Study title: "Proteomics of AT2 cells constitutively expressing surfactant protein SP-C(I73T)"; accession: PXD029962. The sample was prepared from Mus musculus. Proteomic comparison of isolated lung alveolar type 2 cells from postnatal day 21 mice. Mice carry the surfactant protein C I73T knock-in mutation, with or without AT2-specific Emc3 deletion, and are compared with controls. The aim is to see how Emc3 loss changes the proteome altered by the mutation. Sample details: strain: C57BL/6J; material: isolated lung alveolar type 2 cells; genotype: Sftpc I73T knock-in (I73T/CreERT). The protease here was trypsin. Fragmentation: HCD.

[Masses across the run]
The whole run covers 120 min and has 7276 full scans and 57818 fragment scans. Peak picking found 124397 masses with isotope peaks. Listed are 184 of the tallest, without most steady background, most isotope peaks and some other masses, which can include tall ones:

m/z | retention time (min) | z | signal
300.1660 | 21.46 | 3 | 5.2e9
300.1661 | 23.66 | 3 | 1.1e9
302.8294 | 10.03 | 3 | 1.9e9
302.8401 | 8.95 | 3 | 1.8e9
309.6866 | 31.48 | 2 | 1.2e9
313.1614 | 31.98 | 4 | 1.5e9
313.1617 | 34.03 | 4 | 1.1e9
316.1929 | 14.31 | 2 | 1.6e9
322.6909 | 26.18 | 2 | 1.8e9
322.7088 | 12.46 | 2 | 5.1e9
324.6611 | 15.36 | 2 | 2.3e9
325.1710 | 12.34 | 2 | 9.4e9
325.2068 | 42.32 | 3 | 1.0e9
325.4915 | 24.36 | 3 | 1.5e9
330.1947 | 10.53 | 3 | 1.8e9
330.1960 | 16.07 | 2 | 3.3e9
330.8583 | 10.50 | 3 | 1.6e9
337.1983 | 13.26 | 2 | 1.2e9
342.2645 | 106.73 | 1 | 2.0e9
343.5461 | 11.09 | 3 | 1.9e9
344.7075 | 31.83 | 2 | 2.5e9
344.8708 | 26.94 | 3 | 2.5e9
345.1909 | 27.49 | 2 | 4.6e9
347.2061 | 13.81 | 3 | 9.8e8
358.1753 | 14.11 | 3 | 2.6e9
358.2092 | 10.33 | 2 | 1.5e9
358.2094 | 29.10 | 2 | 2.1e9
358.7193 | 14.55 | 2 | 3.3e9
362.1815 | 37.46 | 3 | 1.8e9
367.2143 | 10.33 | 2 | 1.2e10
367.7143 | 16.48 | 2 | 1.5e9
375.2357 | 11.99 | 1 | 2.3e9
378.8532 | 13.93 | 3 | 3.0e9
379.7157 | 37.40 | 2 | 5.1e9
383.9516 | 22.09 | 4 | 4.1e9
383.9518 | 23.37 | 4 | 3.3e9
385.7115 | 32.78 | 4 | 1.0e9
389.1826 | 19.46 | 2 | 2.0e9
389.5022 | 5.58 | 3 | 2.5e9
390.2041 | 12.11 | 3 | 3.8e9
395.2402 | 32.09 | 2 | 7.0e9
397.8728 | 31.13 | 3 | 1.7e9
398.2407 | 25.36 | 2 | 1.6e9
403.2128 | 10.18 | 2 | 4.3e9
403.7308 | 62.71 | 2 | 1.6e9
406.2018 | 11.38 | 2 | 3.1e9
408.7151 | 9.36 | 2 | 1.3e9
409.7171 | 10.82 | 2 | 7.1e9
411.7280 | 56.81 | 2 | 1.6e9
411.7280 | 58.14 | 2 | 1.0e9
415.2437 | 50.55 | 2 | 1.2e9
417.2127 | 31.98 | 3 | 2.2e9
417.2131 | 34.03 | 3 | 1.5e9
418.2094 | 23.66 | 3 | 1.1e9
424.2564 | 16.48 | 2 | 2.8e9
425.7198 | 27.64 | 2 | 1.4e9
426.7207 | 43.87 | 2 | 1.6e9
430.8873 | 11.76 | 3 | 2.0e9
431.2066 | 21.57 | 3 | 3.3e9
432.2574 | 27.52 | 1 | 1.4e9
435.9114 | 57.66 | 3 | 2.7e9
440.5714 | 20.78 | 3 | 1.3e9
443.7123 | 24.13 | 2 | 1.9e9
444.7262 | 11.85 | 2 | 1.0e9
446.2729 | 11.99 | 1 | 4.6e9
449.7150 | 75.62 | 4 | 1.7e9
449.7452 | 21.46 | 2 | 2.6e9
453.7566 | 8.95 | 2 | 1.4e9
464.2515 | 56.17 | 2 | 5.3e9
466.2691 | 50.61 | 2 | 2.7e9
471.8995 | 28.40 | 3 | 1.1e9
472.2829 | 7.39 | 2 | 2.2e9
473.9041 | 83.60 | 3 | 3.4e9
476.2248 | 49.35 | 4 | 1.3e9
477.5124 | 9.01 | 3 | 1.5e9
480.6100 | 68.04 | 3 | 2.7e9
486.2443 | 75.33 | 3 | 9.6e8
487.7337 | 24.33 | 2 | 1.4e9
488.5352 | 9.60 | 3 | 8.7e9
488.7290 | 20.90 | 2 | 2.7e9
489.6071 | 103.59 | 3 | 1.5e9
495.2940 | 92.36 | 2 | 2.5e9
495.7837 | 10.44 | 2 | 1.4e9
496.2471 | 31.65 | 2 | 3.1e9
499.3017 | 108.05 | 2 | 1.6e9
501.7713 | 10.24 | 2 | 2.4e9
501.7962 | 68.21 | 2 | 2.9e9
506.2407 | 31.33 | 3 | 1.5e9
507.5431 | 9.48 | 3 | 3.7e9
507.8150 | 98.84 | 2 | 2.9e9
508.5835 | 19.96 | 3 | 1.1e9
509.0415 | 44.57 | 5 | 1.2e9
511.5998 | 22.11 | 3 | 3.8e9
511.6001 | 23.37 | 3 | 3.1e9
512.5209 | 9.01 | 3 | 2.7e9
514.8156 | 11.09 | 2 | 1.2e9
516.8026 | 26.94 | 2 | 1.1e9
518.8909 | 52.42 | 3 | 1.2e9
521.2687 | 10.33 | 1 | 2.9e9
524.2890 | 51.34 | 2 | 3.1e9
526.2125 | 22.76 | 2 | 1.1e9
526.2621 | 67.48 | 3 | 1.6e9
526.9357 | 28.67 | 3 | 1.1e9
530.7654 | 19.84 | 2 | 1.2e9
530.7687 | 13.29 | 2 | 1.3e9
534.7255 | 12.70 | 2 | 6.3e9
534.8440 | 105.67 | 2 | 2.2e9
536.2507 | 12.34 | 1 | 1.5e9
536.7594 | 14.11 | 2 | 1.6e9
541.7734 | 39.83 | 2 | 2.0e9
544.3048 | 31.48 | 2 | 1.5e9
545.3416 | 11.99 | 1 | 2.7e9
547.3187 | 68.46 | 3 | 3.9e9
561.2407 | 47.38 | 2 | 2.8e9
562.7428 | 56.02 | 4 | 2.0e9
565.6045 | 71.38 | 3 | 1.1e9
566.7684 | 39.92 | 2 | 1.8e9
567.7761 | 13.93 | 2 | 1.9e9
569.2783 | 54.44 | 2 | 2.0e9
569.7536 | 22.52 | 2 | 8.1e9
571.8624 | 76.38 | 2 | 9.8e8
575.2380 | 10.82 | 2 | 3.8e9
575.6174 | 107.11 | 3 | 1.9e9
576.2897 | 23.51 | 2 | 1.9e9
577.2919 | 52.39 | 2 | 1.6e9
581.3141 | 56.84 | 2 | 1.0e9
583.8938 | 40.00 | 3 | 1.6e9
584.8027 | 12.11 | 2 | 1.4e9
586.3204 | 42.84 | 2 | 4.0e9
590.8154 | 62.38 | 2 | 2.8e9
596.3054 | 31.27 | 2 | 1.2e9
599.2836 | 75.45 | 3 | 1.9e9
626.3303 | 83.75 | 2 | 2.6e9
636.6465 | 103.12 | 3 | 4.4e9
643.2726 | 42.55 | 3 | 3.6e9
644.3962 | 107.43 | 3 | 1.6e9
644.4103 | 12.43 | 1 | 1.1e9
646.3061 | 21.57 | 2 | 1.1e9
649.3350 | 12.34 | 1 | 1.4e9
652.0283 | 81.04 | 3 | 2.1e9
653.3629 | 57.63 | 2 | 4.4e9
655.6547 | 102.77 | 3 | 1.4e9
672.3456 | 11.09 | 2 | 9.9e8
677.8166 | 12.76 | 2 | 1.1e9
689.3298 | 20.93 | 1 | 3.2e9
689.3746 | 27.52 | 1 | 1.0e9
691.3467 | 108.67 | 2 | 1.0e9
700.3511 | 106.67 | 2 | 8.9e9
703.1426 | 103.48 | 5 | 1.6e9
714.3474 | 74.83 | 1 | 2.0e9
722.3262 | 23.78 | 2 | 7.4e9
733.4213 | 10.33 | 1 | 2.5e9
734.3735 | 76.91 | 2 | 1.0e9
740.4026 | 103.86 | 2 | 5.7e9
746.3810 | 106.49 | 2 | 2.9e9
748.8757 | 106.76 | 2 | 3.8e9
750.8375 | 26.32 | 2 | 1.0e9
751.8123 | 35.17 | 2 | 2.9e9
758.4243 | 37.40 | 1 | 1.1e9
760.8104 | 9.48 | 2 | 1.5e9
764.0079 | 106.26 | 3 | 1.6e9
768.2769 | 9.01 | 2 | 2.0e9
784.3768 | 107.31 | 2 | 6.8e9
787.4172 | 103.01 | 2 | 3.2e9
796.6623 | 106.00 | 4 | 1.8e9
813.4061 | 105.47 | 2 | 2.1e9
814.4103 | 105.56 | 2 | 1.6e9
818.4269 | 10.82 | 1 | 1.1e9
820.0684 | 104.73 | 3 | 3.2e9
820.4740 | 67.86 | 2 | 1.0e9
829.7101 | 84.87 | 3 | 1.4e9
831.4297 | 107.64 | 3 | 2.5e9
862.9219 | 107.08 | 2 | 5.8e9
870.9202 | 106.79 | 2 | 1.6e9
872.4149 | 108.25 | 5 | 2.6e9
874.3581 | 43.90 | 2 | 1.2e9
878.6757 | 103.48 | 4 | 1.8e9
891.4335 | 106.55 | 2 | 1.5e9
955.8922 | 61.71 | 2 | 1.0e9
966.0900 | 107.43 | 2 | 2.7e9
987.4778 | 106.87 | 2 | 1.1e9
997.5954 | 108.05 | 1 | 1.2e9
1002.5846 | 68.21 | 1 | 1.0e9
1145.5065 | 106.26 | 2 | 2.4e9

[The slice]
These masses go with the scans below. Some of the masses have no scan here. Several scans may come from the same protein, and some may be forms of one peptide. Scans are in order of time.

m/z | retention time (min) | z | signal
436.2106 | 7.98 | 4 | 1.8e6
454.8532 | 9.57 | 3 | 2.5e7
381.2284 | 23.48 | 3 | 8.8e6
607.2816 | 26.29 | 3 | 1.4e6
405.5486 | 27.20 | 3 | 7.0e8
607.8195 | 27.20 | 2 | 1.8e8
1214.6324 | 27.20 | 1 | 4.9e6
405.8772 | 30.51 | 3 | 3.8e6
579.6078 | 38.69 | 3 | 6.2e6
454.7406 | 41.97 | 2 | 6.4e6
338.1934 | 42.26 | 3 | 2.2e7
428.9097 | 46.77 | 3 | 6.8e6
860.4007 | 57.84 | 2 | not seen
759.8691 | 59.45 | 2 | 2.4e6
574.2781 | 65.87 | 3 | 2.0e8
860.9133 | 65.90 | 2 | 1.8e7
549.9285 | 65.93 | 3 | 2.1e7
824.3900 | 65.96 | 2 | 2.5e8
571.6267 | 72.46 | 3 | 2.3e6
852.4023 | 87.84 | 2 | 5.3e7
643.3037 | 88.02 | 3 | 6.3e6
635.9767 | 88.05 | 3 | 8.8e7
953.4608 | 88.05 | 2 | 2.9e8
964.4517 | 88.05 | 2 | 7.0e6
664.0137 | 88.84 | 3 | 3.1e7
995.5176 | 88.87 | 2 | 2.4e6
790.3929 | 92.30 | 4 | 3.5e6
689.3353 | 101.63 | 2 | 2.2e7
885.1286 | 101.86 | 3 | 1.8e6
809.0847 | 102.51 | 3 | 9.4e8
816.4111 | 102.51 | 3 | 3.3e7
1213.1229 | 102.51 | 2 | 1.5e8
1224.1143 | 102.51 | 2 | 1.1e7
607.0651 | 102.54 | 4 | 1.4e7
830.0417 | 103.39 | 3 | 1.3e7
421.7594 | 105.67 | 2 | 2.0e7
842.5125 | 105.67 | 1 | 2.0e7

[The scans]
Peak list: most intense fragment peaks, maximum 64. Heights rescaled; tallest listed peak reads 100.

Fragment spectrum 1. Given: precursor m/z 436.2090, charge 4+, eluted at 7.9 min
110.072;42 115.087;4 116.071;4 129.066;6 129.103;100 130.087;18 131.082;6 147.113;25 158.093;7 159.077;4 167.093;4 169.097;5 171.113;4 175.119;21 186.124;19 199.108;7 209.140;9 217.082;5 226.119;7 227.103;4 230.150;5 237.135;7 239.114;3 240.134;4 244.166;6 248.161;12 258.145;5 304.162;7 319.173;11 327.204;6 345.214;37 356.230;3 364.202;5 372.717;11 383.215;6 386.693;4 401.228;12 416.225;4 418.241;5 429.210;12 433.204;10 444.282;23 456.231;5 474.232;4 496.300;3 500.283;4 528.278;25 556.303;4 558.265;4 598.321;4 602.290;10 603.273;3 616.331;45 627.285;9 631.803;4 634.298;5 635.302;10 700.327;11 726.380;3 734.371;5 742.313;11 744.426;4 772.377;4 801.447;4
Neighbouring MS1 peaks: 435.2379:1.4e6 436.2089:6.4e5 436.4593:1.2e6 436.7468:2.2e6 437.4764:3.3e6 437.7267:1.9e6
Marked peaks:
mz,ion
175.119,y1
304.162,y2
433.204,y3
627.285,y5
742.313,y6
558.265,b10++
158.093,y1-NH3
226.119,b2-H2O
227.103,b2-NH3
456.231,b8-H2O++
110.072,imm(H)
Peptide: KDENKLNSAN[Deamidated]GHEER, 80%

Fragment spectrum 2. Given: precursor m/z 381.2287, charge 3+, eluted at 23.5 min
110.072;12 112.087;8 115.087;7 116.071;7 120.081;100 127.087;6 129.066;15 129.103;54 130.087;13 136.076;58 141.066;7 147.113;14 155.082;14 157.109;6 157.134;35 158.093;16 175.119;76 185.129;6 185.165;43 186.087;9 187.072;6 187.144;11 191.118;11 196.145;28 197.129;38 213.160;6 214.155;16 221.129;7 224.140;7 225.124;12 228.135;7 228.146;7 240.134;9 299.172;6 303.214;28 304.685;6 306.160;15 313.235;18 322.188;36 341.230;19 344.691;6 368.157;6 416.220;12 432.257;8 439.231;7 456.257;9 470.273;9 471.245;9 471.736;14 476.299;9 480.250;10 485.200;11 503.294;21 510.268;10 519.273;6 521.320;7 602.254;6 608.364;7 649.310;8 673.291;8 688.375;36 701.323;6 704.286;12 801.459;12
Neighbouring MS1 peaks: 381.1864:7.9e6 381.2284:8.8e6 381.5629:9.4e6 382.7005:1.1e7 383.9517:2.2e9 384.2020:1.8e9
Marked peaks:
mz,ion
175.119,y1
303.214,y2
432.257,y3
503.294,y4
688.375,y6
344.691,y6++
801.459,y7
213.160,b2
157.109,y1-H2O
158.093,y1-NH3
456.257,y8-H2O++
185.165,a2
299.172,int. QLG
112.087,imm(R-NH3)
Peptide: LVQLGQAEKR, 99%

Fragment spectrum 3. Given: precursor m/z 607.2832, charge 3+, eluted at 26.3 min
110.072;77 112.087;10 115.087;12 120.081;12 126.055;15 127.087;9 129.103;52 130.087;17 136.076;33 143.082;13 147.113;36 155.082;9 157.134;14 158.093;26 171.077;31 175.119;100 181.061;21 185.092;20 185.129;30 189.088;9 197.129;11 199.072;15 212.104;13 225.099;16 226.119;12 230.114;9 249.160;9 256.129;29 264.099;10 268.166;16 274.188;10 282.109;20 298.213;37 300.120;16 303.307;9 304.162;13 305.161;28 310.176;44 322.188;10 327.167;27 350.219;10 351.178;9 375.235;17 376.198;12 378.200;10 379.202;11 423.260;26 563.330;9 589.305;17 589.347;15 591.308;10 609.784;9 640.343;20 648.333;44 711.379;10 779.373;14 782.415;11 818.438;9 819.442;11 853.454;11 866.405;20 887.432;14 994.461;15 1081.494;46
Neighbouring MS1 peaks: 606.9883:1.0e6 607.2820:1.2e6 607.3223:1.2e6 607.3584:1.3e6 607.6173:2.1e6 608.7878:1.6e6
Marked peaks:
mz,ion
175.119,y1
375.235,y3
591.308,y5
648.333,y6
779.373,y7
866.405,y8
994.461,y9
1081.494,y10
609.784,y11++
158.093,y1-NH3
199.072,b2-H2O
300.120,b3-H2O
189.088,a2
212.104,int. TAG-H2O
230.114,int. TAG
351.178,int. GGVH
110.072,imm(H)
112.087,imm(R-NH3)
Peptide: ESTAGGVHSQSMGSELSR, 99%

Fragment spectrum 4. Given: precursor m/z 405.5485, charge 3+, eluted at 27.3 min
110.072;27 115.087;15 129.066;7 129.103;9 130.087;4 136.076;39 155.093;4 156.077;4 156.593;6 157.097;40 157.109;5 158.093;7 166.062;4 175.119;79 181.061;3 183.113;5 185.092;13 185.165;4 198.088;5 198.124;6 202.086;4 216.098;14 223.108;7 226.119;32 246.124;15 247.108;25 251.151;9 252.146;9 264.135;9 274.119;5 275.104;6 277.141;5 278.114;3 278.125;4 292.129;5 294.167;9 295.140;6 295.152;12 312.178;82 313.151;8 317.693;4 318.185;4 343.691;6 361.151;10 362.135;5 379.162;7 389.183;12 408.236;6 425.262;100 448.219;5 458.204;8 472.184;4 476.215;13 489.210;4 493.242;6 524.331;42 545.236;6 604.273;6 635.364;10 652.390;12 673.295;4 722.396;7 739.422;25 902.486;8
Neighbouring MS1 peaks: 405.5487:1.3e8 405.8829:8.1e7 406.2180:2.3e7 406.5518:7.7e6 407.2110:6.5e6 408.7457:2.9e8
Marked peaks:
mz,ion
175.119,y1
312.178,y2
156.593,y2++
425.262,y3
524.331,y4
652.390,y5
739.422,y6
902.486,y7
185.092,b2
313.151,b3
476.215,b4
157.109,y1-H2O
158.093,y1-NH3
294.167,y2-H2O
295.152,y2-NH3
408.236,y3-NH3
635.364,y5-NH3
318.185,y5-NH3++
722.396,y6-NH3
295.140,b3-H2O
458.204,b4-H2O
545.236,b5-H2O
673.295,b6-H2O
157.097,a2
448.219,a4
198.088,int. SQ-H2O
198.124,int. PQ-CO
216.098,int. SQ
226.119,int. PQ
251.151,int. IH
264.135,int. QY-CO
292.129,int. QY
361.151,int. QYS-H2O
379.162,int. QYS
389.183,int. PQY
604.273,int. PQYSQ
110.072,imm(H)
136.076,imm(Y)
Peptide: SPQYSQVIHR, 99%

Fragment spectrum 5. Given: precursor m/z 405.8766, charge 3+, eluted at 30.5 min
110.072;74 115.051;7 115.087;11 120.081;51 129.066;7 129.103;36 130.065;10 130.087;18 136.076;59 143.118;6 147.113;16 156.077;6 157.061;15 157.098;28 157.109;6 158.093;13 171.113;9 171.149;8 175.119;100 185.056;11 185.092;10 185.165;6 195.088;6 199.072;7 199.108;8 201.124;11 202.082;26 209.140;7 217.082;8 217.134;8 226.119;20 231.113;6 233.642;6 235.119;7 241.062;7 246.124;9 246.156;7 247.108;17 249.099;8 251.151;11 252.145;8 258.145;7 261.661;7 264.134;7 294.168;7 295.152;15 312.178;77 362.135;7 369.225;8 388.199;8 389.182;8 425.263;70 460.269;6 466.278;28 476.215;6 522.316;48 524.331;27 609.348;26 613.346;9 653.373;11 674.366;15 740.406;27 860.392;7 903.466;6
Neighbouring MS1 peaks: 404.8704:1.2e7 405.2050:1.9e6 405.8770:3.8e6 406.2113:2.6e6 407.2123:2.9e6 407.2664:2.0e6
Relative to scan 4, this peptide measures about 0.98 Da heavier. Shared peaks include scan 4's b2, b4, y1, y2, y3 and y4. Shifted by that mass: scan 4's y5 to 653.373, y6 to 740.406, y7 to 903.466.
Marked peaks:
mz,ion
175.119,y1
312.178,y2
425.263,y3
524.331,y4
653.373,y5
740.406,y6
903.466,y7
185.092,b2
476.215,b4
157.109,y1-H2O
158.093,y1-NH3
294.168,y2-H2O
295.152,y2-NH3
157.098,a2
199.072,int. SQ[Deamidated]-H2O
217.082,int. SQ[Deamidated]
226.119,int. PQ
251.151,int. IH
389.182,int. PQY
110.072,imm(H)
136.076,imm(Y)
Peptide: SPQYSQ[Deamidated]VIHR, 99%

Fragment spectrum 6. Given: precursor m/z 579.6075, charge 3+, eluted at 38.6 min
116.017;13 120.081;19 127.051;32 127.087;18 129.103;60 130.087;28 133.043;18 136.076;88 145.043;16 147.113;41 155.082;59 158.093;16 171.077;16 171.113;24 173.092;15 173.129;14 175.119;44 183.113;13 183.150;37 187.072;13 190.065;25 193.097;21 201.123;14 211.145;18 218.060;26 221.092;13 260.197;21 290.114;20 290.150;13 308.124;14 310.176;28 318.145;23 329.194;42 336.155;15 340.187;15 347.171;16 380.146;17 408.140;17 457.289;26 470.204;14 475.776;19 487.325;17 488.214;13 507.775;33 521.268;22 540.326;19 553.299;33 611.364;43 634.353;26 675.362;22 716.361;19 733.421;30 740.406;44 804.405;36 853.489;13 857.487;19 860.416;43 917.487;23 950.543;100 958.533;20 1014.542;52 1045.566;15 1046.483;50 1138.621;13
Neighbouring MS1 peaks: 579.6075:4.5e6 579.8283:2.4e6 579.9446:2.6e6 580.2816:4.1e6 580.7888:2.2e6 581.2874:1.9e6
Marked peaks:
mz,ion
175.119,y1
329.194,y3
457.289,y4
675.362,y6
804.405,y7
917.487,y8
1014.542,y9
507.775,y9++
218.060,b2
158.093,y1-NH3
540.326,y5-CH4SO
611.364,y6-CH4SO
740.406,y7-CH4SO
853.489,y8-CH4SO
950.543,y9-CH4SO
475.776,y9-CH4SO++
1138.621,y11-CH4SO
133.043,a1
190.065,a2
290.114,int. GYS-H2O
308.124,int. GYS
318.145,int. PGY
340.187,int. PLE
136.076,imm(Y)
Peptide: C[Carbamidomethyl]GPGYSTPLEAM[Oxidation]KGPR, 99%
Likely interfering peptide: LSTNQQNILK/2 at m/z 579.83, with y1 147.113, b2 201.123, y2 260.197, y4 487.325, y7 857.487, y8 958.533, y9 1045.566

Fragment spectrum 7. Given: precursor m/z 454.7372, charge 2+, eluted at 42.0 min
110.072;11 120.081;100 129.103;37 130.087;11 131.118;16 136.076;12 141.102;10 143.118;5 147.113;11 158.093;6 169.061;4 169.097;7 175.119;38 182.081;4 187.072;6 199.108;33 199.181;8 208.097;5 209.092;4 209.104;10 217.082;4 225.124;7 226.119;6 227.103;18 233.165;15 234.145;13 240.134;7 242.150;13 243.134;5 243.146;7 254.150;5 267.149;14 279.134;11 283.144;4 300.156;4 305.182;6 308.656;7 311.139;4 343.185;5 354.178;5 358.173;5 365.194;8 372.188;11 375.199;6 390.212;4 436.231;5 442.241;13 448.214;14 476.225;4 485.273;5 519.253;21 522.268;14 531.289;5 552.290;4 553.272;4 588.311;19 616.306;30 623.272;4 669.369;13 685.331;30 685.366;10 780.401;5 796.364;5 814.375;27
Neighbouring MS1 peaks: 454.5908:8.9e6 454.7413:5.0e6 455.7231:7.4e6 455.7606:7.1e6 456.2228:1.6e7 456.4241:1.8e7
Marked peaks:
mz,ion
175.119,y1
243.146,b2
390.212,b3
519.253,b4
158.093,y1-NH3
226.119,b2-NH3
120.081,imm(F)
Peptide: KNFENTR, 70%

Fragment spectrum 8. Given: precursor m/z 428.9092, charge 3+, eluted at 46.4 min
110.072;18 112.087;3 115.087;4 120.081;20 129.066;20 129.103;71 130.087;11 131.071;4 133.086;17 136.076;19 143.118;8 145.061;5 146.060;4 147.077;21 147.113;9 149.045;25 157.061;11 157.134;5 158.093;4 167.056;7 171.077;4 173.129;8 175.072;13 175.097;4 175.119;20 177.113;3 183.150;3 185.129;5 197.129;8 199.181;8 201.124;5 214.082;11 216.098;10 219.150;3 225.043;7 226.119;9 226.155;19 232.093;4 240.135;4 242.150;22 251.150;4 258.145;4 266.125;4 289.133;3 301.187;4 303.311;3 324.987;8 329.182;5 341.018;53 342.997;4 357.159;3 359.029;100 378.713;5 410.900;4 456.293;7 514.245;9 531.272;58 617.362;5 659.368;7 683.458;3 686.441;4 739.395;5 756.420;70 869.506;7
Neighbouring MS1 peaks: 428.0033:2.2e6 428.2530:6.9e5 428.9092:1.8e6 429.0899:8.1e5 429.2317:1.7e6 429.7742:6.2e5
Marked peaks:
mz,ion
175.119,y1
531.272,y4
659.368,y5
756.420,y6
378.713,y6++
869.506,y7
175.072,b2
232.093,b3
158.093,y1-NH3
289.133,y2-NH3
514.245,y4-NH3
739.395,y6-NH3
157.061,b2-H2O
214.082,b3-H2O
147.077,a2
216.098,int. SGA
242.150,int. GAL
329.182,int. SGAL
357.159,int. PQM
112.087,imm(R-NH3)
Peptide: SSGALLPKPQMR, 99%

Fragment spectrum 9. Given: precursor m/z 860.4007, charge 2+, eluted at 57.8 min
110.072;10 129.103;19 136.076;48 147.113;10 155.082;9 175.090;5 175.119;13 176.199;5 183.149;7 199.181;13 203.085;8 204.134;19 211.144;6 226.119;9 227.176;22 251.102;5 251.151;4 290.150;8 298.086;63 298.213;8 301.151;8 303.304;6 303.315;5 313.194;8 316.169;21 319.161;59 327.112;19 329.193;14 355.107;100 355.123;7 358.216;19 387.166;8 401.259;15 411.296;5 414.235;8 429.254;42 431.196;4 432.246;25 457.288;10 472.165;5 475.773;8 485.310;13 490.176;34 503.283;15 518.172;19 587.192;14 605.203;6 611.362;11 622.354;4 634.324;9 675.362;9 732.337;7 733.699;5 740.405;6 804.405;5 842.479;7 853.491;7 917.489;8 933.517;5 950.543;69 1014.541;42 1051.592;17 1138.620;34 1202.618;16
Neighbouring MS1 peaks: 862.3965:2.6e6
Against scan 6, this peptide measures about 17.01 Da lighter. The peaks in common include that scan's y1, y3, y4, y6, y7, y8 and y9.
Marked peaks:
mz,ion
175.119,y1
329.193,y3
457.288,y4
675.362,y6
804.405,y7
917.489,y8
1014.541,y9
1202.618,y11
298.086,b3
355.107,b4
518.172,b5
605.203,b6
611.362,y6-CH4SO
740.405,y7-CH4SO
853.491,y8-CH4SO
950.543,y9-CH4SO
1051.592,y10-CH4SO
1138.620,y11-CH4SO
587.192,b6-H2O
327.112,a4
490.176,a5
136.076,imm(Y)
Peptide: C[Pyro-carbamidomethyl]GPGYSTPLEAM[Oxidation]KGPR, 70%

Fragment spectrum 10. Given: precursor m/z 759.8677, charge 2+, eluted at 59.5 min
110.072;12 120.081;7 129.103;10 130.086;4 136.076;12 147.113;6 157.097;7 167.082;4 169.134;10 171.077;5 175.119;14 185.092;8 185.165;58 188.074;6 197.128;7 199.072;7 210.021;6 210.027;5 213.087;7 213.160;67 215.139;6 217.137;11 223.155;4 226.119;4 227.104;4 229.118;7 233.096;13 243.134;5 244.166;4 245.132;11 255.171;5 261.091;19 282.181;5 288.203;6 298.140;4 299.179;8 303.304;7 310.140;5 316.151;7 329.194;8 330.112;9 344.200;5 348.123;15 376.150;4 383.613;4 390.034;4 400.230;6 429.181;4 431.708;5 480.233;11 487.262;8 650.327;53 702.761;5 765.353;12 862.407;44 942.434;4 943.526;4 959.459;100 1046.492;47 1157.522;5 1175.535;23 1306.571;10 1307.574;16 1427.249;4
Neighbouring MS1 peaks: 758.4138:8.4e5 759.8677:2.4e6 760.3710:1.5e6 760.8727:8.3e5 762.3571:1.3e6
Marked peaks:
mz,ion
175.119,y1
329.194,y3
400.230,y4
487.262,y5
650.327,y6
765.353,y7
862.407,y8
431.708,y8++
959.459,y9
480.233,y9++
1046.492,y10
1175.535,y11
1306.571,y12
213.160,b2
344.200,b3
942.434,y9-NH3
1157.522,y11-H2O
185.165,a2
157.097,int. SP-CO
167.082,int. SP-H2O
185.092,int. SP
213.087,int. PD
217.137,int. LM-CO
226.119,int. AGP
233.096,int. ME-CO
245.132,int. LM
261.091,int. ME
310.140,int. PPD
330.112,int. MES-H2O
348.123,int. MES
376.150,int. PDY
136.076,imm(Y)
1307.574,y12 iso1
Peptide: VLMESPPDYSAGPR, 99%

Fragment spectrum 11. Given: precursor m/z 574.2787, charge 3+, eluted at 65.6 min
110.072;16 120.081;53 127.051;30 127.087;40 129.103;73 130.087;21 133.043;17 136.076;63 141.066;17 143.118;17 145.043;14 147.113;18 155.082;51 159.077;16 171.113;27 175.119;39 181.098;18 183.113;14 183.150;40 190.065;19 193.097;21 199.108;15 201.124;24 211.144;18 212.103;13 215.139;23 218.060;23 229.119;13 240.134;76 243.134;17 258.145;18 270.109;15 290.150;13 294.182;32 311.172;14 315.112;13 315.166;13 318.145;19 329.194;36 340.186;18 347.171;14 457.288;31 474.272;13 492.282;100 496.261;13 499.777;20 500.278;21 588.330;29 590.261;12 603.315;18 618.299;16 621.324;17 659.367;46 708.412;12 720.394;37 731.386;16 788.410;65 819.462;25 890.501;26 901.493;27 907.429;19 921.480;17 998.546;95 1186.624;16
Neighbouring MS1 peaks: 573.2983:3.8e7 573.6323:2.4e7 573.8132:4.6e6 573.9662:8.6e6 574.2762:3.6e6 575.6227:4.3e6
Relative to scan 6, this peptide measures about 15.99 Da lighter. Shared peaks include that scan's b2, y1, y3 and y4. Shifted by that mass, divided by the ion's charge: that scan's y6 to 659.367, y7 to 788.410, y8 to 901.493, y9 to 998.546, y9++ to 499.777.
Marked peaks:
mz,ion
175.119,y1
329.194,y3
457.288,y4
588.330,y5
659.367,y6
788.410,y7
901.493,y8
998.546,y9
499.777,y9++
1186.624,y11
218.060,b2
315.112,b3
133.043,a1
190.065,a2
212.103,int. GPG
318.145,int. PGY
340.186,int. PLE
136.076,imm(Y)
500.278,y9++ iso1
Peptide: C[Carbamidomethyl]GPGYSTPLEAMKGPR, 99%

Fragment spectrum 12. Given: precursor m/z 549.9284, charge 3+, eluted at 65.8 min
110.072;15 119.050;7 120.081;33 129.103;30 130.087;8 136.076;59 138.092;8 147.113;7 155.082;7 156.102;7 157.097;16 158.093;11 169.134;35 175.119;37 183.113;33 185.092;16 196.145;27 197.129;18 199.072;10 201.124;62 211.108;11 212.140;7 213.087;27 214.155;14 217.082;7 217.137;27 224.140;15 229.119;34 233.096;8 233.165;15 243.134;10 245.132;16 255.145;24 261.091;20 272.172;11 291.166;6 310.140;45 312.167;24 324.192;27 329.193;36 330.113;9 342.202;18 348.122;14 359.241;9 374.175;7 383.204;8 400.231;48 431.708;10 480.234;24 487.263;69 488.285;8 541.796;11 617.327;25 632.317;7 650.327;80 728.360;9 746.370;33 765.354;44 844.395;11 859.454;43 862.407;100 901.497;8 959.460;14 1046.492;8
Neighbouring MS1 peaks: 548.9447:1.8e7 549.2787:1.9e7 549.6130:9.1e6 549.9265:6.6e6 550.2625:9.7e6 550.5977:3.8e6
Compared with scan 10, the neutral mass is about 129.04 Da heavier. Recurring here: that scan's y5, y6, y7, y8, y8++, y9, y9++ and y10. Shifted by that mass: scan 10's b2 to 342.202 (b3 here).
Marked peaks:
mz,ion
175.119,y1
272.172,y2
329.193,y3
400.231,y4
487.263,y5
650.327,y6
765.354,y7
862.407,y8
431.708,y8++
959.460,y9
480.234,y9++
1046.492,y10
229.119,b2
342.202,b3
158.093,y1-NH3
255.145,y2-NH3
312.167,y3-NH3
383.204,y4-NH3
632.317,y6-H2O
374.175,y7-H2O++
844.395,y8-H2O
211.108,b2-H2O
324.192,b3-H2O
201.124,a2
155.082,int. GP
157.097,int. SP-CO
185.092,int. SP
199.072,int. ES-H2O
213.087,int. PD
217.082,int. ES
217.137,int. LM-CO
233.096,int. ME-CO
245.132,int. LM
261.091,int. ME
310.140,int. PPD
330.113,int. MES-H2O
348.122,int. MES
136.076,imm(Y)
Peptide: EVLMESPPDYSAGPR, 99%
Likely interfering peptide: QLLEEELAR/2 at m/z 550.80, with y3 359.241, y4 488.285, y5 617.327, y6 746.370, y7 859.454

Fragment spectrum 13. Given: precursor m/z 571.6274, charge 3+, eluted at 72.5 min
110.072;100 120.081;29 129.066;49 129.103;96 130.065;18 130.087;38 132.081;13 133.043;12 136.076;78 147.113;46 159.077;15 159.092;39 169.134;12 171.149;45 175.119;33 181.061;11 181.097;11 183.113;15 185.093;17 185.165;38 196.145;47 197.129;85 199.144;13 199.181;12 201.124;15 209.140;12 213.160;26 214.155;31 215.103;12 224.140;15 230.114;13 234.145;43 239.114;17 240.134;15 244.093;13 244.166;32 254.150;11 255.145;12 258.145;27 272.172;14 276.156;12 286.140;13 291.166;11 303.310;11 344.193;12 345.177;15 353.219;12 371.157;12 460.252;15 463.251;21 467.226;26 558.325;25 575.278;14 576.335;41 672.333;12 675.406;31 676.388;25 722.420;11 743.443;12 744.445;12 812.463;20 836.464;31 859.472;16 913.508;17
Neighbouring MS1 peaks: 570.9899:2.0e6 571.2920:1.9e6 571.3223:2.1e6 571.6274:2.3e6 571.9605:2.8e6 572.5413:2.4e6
Marked peaks:
mz,ion
147.113,y1
234.145,y2
463.251,y4
576.335,y5
675.406,y6
812.463,y7
913.508,y8
672.333,y11++
129.103,y1-H2O
130.087,y1-NH3
344.193,y3-H2O
345.177,y3-NH3
558.325,y5-H2O
224.140,b2-H2O
467.226,b4-H2O
214.155,a2
110.072,imm(H)
159.092,imm(W)
Peptide: QIQDWETHVLTQSK, 99%

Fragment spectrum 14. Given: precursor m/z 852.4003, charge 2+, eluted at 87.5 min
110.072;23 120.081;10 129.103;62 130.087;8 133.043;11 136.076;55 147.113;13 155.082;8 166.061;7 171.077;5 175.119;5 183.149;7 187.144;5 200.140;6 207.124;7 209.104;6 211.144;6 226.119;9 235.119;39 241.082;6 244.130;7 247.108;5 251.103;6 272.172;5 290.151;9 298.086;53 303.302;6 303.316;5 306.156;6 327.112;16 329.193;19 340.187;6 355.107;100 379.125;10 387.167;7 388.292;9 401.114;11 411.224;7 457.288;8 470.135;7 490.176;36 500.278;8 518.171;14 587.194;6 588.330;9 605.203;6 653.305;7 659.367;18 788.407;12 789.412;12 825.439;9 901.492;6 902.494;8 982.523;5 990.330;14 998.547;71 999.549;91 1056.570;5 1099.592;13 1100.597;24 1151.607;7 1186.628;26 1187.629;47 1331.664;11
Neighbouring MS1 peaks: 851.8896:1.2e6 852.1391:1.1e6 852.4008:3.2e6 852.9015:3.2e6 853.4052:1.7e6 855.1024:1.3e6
Relative to scan 11, the neutral mass is about 17.03 Da lighter. Recurring here: that scan's y3, y4, y5, y6, y7, y8, y9 and y11. Moved by the same mass: that scan's b3 to 298.086.
Marked peaks:
mz,ion
175.119,y1
272.172,y2
329.193,y3
457.288,y4
588.330,y5
659.367,y6
788.407,y7
901.492,y8
998.547,y9
1099.592,y10
1186.628,y11
298.086,b3
355.107,b4
518.171,b5
605.203,b6
587.194,b6-H2O
327.112,a4
490.176,a5
155.082,int. GP
183.149,int. PL-CO
211.144,int. PL
251.103,int. YS
340.187,int. PLE
411.224,int. PLEA
136.076,imm(Y)
Peptide: C[Pyro-carbamidomethyl]GPGYSTPLEAMKGPR, 70%

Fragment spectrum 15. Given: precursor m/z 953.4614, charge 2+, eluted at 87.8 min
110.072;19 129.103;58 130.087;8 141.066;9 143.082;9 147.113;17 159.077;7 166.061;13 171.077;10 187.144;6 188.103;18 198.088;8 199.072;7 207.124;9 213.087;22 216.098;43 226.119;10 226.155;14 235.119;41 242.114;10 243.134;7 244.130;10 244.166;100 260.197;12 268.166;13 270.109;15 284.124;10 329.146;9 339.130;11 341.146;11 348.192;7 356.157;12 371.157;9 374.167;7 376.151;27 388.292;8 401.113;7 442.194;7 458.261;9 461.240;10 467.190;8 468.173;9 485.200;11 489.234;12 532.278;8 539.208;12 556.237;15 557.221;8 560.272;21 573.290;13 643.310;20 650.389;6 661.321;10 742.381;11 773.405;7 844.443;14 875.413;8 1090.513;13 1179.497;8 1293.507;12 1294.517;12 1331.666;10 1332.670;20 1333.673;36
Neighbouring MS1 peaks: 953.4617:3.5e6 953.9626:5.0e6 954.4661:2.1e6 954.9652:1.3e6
Marked peaks:
mz,ion
147.113,y1
244.166,y2
458.261,y4
573.290,y5
773.405,y7
844.443,y8
1332.670,y12
216.098,b2
374.167,b4
129.103,y1-H2O
130.087,y1-NH3
226.155,y2-H2O
198.088,b2-H2O
199.072,b2-NH3
356.157,b4-H2O
485.200,b5-H2O
556.237,b6-H2O
557.221,b6-NH3
188.103,a2
284.124,int. APD
348.192,int. YLA
376.151,int. PDY
489.234,int. PDYL
560.272,int. PDYLA
661.321,int. PDYLAT
Peptide: NTGTEAPDYLATVDVDPK, 99%

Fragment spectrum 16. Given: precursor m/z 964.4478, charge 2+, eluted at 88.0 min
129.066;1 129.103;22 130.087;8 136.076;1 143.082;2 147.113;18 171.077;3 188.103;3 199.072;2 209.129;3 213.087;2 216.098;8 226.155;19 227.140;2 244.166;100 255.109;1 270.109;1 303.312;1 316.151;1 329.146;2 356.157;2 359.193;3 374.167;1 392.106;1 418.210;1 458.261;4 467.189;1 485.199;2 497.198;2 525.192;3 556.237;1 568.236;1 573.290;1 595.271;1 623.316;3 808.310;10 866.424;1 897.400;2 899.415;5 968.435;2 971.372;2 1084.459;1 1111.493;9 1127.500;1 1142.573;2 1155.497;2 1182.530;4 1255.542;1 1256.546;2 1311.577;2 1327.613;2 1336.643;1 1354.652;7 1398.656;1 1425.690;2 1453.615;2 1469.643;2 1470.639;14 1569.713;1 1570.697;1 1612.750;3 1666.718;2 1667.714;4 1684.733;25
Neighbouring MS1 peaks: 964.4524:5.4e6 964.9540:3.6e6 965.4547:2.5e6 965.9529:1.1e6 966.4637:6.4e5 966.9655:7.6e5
Against scan 15, this peptide measures about 21.97 Da heavier. The peaks in common include that scan's b2, b4, y1, y2, y4 and y5. Shifted by that mass: scan 15's y12 to 1354.652.
Marked peaks:
mz,ion
147.113,y1
244.166,y2
359.193,y3
458.261,y4
573.290,y5
1354.652,y12
1425.690,y13
216.098,b2
374.167,b4
808.310,b8
971.372,b9
1084.459,b10
1155.497,b11
1256.546,b12
1470.639,b14
1569.713,b15
1684.733,b16
129.103,y1-H2O
130.087,y1-NH3
226.155,y2-H2O
227.140,y2-NH3
1336.643,y12-H2O
199.072,b2-NH3
255.109,b3-H2O
356.157,b4-H2O
485.199,b5-H2O
556.237,b6-H2O
1453.615,b14-NH3
1666.718,b16-H2O
1667.714,b16-NH3
188.103,a2
1127.500,a11
213.087,int. DP
316.151,int. TVD
136.076,imm(Y)
Peptide: NTGTEAPDYLATVDVDPK with a sodium ion in place of a proton (+21.982 Da) (unlocalised), 90%

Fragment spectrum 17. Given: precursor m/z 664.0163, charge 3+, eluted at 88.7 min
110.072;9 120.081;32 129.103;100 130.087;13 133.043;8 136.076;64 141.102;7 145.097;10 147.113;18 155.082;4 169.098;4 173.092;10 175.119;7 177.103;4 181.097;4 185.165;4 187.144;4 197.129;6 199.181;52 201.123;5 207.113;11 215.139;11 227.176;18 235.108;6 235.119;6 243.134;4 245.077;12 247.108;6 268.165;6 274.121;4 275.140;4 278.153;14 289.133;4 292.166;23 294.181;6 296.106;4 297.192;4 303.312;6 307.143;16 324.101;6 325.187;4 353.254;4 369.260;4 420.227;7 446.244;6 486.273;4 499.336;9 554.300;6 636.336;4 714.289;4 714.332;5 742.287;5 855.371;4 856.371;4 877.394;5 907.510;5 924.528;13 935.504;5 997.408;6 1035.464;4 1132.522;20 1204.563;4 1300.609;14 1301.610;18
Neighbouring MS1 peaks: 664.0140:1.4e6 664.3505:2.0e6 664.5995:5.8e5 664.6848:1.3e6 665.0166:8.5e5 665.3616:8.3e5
Marked peaks:
mz,ion
147.113,y1
278.153,y2
554.300,y4
714.332,y5
877.394,y6
1035.464,y8
1132.522,y9
1300.609,y11
227.176,b2
129.103,y1-H2O
130.087,y1-NH3
199.181,a2
297.192,int. KPA
742.287,int. PGTYC[Carbamidomethyl]Y
133.043,imm(C(cam))
136.076,imm(Y)
1301.610,y11 iso1
Peptide: LLTAYKPAPGTYC[Carbamidomethyl]YIMK, 99%

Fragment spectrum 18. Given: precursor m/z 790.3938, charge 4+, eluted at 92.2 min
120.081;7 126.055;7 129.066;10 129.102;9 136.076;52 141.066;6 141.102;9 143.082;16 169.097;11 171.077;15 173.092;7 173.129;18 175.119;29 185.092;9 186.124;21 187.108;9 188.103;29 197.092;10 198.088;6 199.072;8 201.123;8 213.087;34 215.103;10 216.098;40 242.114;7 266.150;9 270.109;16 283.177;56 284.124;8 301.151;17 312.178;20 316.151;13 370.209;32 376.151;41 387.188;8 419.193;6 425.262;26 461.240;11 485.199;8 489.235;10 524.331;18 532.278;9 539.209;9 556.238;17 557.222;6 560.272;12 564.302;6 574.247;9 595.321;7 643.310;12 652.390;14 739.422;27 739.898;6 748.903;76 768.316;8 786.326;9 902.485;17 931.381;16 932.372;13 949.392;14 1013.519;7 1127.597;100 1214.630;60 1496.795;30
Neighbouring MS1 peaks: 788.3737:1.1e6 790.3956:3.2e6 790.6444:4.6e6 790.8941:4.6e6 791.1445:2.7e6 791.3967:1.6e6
Relative to scan 4, the neutral mass is about 1943.92 Da heavier. Shared peaks include that scan's y1, y2, y3, y4, y5, y6 and y7.
Marked peaks:
mz,ion
175.119,y1
312.178,y2
425.262,y3
524.331,y4
652.390,y5
739.422,y6
902.485,y7
1127.597,y9
564.302,y9++
1214.630,y10
1496.795,y12
748.903,y12++
1013.519,y17++
216.098,b2
574.247,b6
786.326,b8
949.392,b9
739.898,y12-H2O++
198.088,b2-H2O
199.072,b2-NH3
485.199,b5-H2O
556.238,b6-H2O
557.222,b6-NH3
768.316,b8-H2O
931.381,b9-H2O
932.372,b9-NH3
188.103,a2
141.102,int. AP-CO
169.097,int. AP
173.092,int. AT
173.129,int. TV-CO
185.092,int. SP
187.108,int. VD-CO
201.123,int. TV
213.087,int. PD
215.103,int. VD
283.177,int. PK[Carbamidomethyl]
284.124,int. APD
316.151,int. TVD
370.209,int. PK[Carbamidomethyl]S
376.151,int. PDY
387.188,int. ATVD
489.235,int. PDYL
560.272,int. PDYLA
595.321,int. PK[Carbamidomethyl]SPQ
136.076,imm(Y)
Peptide: NTGTEAPDYLATVDVDPK[Carbamidomethyl]SPQYSQVIHR, 75%

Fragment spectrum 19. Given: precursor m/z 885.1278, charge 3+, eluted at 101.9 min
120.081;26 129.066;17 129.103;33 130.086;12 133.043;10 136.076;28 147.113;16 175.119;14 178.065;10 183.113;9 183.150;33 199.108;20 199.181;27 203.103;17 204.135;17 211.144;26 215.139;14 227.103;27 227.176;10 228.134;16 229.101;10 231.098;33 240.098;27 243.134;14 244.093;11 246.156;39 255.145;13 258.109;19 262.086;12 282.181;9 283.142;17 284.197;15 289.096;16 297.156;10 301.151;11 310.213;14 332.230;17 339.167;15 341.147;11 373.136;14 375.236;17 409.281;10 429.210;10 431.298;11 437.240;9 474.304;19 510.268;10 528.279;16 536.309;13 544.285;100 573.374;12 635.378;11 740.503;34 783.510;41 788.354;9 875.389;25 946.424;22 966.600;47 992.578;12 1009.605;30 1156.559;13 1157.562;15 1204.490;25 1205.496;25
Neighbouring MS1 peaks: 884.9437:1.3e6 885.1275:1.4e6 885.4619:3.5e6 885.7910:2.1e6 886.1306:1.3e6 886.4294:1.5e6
Marked peaks:
mz,ion
147.113,y1
204.135,y2
375.236,y3
474.304,y4
573.374,y5
783.510,y7
1009.605,y9
301.151,b4
429.210,b5
528.279,b6
129.103,y1-H2O
130.086,y1-NH3
992.578,y9-NH3
283.142,b4-H2O
510.268,b6-H2O
133.043,imm(C(cam))
Peptide: GGSVQVLEDQELTC[Carbamidomethyl]QPEPLVVK[Carbamyl]GK, 40%

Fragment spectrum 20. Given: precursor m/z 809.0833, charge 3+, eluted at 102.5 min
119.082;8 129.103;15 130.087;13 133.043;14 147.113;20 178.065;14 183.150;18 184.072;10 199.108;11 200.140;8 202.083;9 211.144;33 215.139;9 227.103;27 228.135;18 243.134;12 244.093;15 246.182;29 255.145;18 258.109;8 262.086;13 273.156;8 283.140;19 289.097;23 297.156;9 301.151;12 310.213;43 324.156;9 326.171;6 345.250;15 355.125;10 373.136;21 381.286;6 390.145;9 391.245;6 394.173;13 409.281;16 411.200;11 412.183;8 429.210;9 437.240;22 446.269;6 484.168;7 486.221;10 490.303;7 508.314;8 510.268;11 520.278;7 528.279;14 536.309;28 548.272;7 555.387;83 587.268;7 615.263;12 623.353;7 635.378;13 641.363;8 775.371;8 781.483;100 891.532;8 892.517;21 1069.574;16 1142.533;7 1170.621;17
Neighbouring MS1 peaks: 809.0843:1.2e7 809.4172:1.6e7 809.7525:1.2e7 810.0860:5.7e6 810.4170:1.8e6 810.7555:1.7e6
Marked peaks:
mz,ion
147.113,y1
246.182,y2
345.250,y3
555.387,y5
781.483,y7
391.245,y7++
1069.574,y9
1170.621,y10
202.083,b3
301.151,b4
429.210,b5
528.279,b6
641.363,b7
1142.533,b11
129.103,y1-H2O
130.087,y1-NH3
891.532,y8-H2O
892.517,y8-NH3
446.269,y8-H2O++
184.072,b3-H2O
283.140,b4-H2O
411.200,b5-H2O
412.183,b5-NH3
510.268,b6-H2O
623.353,b7-H2O
273.156,a4
183.150,int. PL-CO
199.108,int. PE-CO
200.140,int. VQ-CO
211.144,int. PL
215.139,int. LT
227.103,int. PE
228.135,int. VQ
243.134,int. LE
244.093,int. DQ
258.109,int. QE
262.086,int. TC[Carbamidomethyl]
289.097,int. C[Carbamidomethyl]Q
310.213,int. PLV
324.156,int. PEP
355.125,int. EDQ-H2O
373.136,int. EDQ
390.145,int. TC[Carbamidomethyl]Q
409.281,int. PLVV
437.240,int. PEPL
486.221,int. LEDQ
536.309,int. PEPLV
635.378,int. PEPLVV
133.043,imm(C(cam))
Peptide: GGSVQVLEDQELTC[Carbamidomethyl]QPEPLVVK, 99%

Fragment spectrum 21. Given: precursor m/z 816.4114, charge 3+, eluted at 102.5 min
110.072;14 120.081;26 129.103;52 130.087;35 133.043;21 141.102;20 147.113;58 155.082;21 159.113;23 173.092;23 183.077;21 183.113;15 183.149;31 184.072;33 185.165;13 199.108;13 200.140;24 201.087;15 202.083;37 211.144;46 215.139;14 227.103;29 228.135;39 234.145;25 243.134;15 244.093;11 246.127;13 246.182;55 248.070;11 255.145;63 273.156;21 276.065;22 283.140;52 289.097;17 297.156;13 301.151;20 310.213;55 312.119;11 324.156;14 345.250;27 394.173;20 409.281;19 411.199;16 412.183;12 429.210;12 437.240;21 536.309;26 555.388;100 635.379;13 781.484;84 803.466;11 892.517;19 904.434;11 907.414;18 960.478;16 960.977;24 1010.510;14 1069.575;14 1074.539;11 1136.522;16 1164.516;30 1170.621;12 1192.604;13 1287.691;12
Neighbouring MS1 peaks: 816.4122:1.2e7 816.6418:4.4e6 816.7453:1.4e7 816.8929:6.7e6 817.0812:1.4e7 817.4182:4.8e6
Against scan 20, the neutral mass is about 21.98 Da heavier. The peaks in common include scan 20's b5, y1, y2, y3, y5, y7, y9 and y10. Moved by the same mass: scan 20's b11 to 1164.516.
Marked peaks:
mz,ion
147.113,y1
246.182,y2
345.250,y3
555.388,y5
781.484,y7
1069.575,y9
1170.621,y10
960.478,y16++
202.083,b3
301.151,b4
429.210,b5
907.414,b9
1164.516,b11
129.103,y1-H2O
130.087,y1-NH3
892.517,y8-NH3
184.072,b3-H2O
283.140,b4-H2O
411.199,b5-H2O
412.183,b5-NH3
273.156,a4
1136.522,a11
183.149,int. PL-CO
199.108,int. PE-CO
200.140,int. VQ-CO
211.144,int. PL
215.139,int. LT
227.103,int. PE
228.135,int. VQ
243.134,int. LE
289.097,int. C[Carbamidomethyl]Q
310.213,int. PLV
324.156,int. PEP
409.281,int. PLVV
437.240,int. PEPL
536.309,int. PEPLV
635.379,int. PEPLVV
133.043,imm(C(cam))
960.977,y16++ iso1
Peptide: GGSVQVLEDQELTC[Carbamidomethyl]QPEPLVVK with a sodium ion in place of a proton (+21.982 Da); the site is not settled, 90%

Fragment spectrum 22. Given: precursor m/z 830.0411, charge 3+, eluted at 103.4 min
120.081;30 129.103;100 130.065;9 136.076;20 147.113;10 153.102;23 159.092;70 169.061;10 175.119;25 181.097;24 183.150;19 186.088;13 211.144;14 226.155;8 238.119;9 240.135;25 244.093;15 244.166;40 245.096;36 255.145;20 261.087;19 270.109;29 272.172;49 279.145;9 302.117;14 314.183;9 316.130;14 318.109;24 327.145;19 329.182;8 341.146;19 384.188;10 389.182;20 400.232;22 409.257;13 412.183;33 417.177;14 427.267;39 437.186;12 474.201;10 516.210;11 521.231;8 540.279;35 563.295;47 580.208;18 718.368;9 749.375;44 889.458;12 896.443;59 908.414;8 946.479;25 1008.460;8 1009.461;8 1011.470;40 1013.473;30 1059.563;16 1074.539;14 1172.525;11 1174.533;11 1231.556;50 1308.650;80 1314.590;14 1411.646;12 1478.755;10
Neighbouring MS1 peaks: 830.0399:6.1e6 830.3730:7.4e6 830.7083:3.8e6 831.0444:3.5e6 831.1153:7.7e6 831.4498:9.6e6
Marked peaks:
mz,ion
175.119,y1
272.172,y2
400.232,y3
563.295,y4
749.375,y5
896.443,y6
1011.470,y7
1174.533,y8
1231.556,y9
474.201,b4
1013.473,b10
1314.590,b13
255.145,y2-NH3
1411.646,y11-CH4SO
327.145,b3-H2O
240.135,int. AAP
244.093,int. GDA
270.109,int. PGD
302.117,int. PM[Oxidation]G
341.146,int. PGDA
389.182,int. YQP
412.183,int. PGDAA
417.177,int. TWE
580.208,int. PM[Oxidation]GYD
120.081,imm(F)
136.076,imm(Y)
159.092,imm(W)
Peptide: GTWEKPGDAAPM[Oxidation]GYDFWYQPR, 99%

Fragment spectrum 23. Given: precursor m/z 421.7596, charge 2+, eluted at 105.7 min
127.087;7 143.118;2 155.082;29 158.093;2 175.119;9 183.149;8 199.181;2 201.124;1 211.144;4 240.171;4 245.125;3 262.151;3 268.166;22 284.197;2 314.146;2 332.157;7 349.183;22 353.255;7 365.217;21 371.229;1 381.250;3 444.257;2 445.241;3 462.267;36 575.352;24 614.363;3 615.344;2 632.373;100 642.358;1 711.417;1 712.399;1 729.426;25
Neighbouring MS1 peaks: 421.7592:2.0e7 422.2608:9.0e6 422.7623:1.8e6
Marked peaks:
mz,ion
175.119,y1
262.151,y2
349.183,y3
462.267,y4
575.352,y5
632.373,y6
729.426,y7
365.217,y7++
211.144,b2
268.166,b3
381.250,b4
158.093,y1-NH3
245.125,y2-NH3
332.157,y3-NH3
444.257,y4-H2O
445.241,y4-NH3
614.363,y6-H2O
615.344,y6-NH3
711.417,y7-H2O
712.399,y7-NH3
183.149,a2
240.171,a3
353.255,a4
127.087,int. PG-CO
155.082,int. PG
201.124,int. IS
284.197,int. GLI
371.229,int. GLIS
Peptide: LPGLISSR, 99%

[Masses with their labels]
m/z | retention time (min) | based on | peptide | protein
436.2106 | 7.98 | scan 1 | KDENKLNSAN[Deamidated]GHEER (uncertain) | Rbm39, if the peptide is right
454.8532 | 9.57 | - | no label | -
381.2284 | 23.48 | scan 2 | LVQLGQAEKR | Coq9
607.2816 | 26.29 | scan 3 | ESTAGGVHSQSMGSELSR | Odad1
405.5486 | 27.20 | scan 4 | SPQYSQVIHR | Selenbp1 (or a close relative)
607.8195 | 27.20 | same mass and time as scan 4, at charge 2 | SPQYSQVIHR | Selenbp1 (or a close relative)
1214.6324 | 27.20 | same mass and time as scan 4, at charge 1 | SPQYSQVIHR | Selenbp1 (or a close relative)
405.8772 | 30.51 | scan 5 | SPQYSQ[Deamidated]VIHR | Selenbp1 (or a close relative)
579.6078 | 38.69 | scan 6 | C[Carbamidomethyl]GPGYSTPLEAM[Oxidation]KGPR | Selenbp1
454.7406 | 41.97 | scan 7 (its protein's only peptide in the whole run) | KNFENTR (uncertain) | Myo3a, if the peptide is right (rests on one peptide)
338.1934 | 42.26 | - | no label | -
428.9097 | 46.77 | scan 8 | SSGALLPKPQMR | Cox6c
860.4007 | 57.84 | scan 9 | C[Pyro-carbamidomethyl]GPGYSTPLEAM[Oxidation]KGPR (uncertain) | Selenbp1, if the peptide is right
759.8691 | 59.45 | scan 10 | VLMESPPDYSAGPR | Sftpc
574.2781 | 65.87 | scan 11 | C[Carbamidomethyl]GPGYSTPLEAMKGPR | Selenbp1
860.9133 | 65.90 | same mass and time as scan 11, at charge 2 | C[Carbamidomethyl]GPGYSTPLEAMKGPR | Selenbp1
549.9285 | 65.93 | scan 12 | EVLMESPPDYSAGPR | Sftpc
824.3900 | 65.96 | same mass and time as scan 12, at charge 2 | EVLMESPPDYSAGPR | Sftpc
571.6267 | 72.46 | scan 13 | QIQDWETHVLTQSK | Odad1
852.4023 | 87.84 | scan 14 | C[Pyro-carbamidomethyl]GPGYSTPLEAMKGPR (uncertain) | Selenbp1, if the peptide is right
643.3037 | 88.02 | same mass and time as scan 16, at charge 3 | NTGTEAPDYLATVDVDPK with a sodium ion in place of a proton (+21.982 Da); the site is not settled | Selenbp1 (or a close relative)
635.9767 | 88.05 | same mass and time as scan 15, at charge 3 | NTGTEAPDYLATVDVDPK | Selenbp1 (or a close relative)
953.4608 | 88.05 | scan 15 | NTGTEAPDYLATVDVDPK | Selenbp1 (or a close relative)
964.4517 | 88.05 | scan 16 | NTGTEAPDYLATVDVDPK and a sodium ion in place of a proton (+21.982 Da), position not fixed by the fragments | Selenbp1 (or a close relative)
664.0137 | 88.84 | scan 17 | LLTAYKPAPGTYC[Carbamidomethyl]YIMK | Sftpc
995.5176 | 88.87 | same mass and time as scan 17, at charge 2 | LLTAYKPAPGTYC[Carbamidomethyl]YIMK | Sftpc
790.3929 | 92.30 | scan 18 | NTGTEAPDYLATVDVDPK[Carbamidomethyl]SPQYSQVIHR (uncertain) | Selenbp1 (or a close relative), if the peptide is right
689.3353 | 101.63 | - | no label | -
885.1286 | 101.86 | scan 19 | GGSVQVLEDQELTC[Carbamidomethyl]QPEPLVVK[Carbamyl]GK (only a guess) | Selenbp1 (or a close relative), if the peptide is right
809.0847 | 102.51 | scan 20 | GGSVQVLEDQELTC[Carbamidomethyl]QPEPLVVK | Selenbp1 (or a close relative)
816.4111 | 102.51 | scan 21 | GGSVQVLEDQELTC[Carbamidomethyl]QPEPLVVK with a sodium ion in place of a proton (+21.982 Da); the site is not settled | Selenbp1 (or a close relative)
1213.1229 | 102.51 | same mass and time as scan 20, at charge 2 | GGSVQVLEDQELTC[Carbamidomethyl]QPEPLVVK | Selenbp1 (or a close relative)
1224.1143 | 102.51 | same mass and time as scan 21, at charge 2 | GGSVQVLEDQELTC[Carbamidomethyl]QPEPLVVK with a sodium ion in place of a proton (+21.982 Da); the site is not settled | Selenbp1 (or a close relative)
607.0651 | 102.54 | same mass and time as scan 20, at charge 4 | GGSVQVLEDQELTC[Carbamidomethyl]QPEPLVVK | Selenbp1 (or a close relative)
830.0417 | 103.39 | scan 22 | GTWEKPGDAAPM[Oxidation]GYDFWYQPR | Selenbp1
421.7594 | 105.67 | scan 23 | LPGLISSR | Selenbp1 (or a close relative)
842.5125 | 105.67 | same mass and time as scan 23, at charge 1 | LPGLISSR | Selenbp1 (or a close relative)

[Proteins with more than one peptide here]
- Scans 3 and 13: 2 peptides of Outer dynein arm-docking complex subunit 1 (Odad1, Q3UX62). These scans cover residues 84-97 and 611-628 of its 658 residues.
- Scans 4, 5, 6, 11, 15, 16, 20, 21, 22 and 23: 6 peptides of Methanethiol oxidase (Selenbp1, P17563). These scans cover residues 8-23, 35-62, 96-103, 175-195 and 358-379 of its 472 residues. 4 of the peptides could also come from a close relative. Scans 9, 14, 18 and 19 may belong here too.
- Scans 10, 12 and 17: 3 peptides of Surfactant protein C (Sftpc, P21841). These scans cover residues 7-21 and 109-125 of its 193 residues.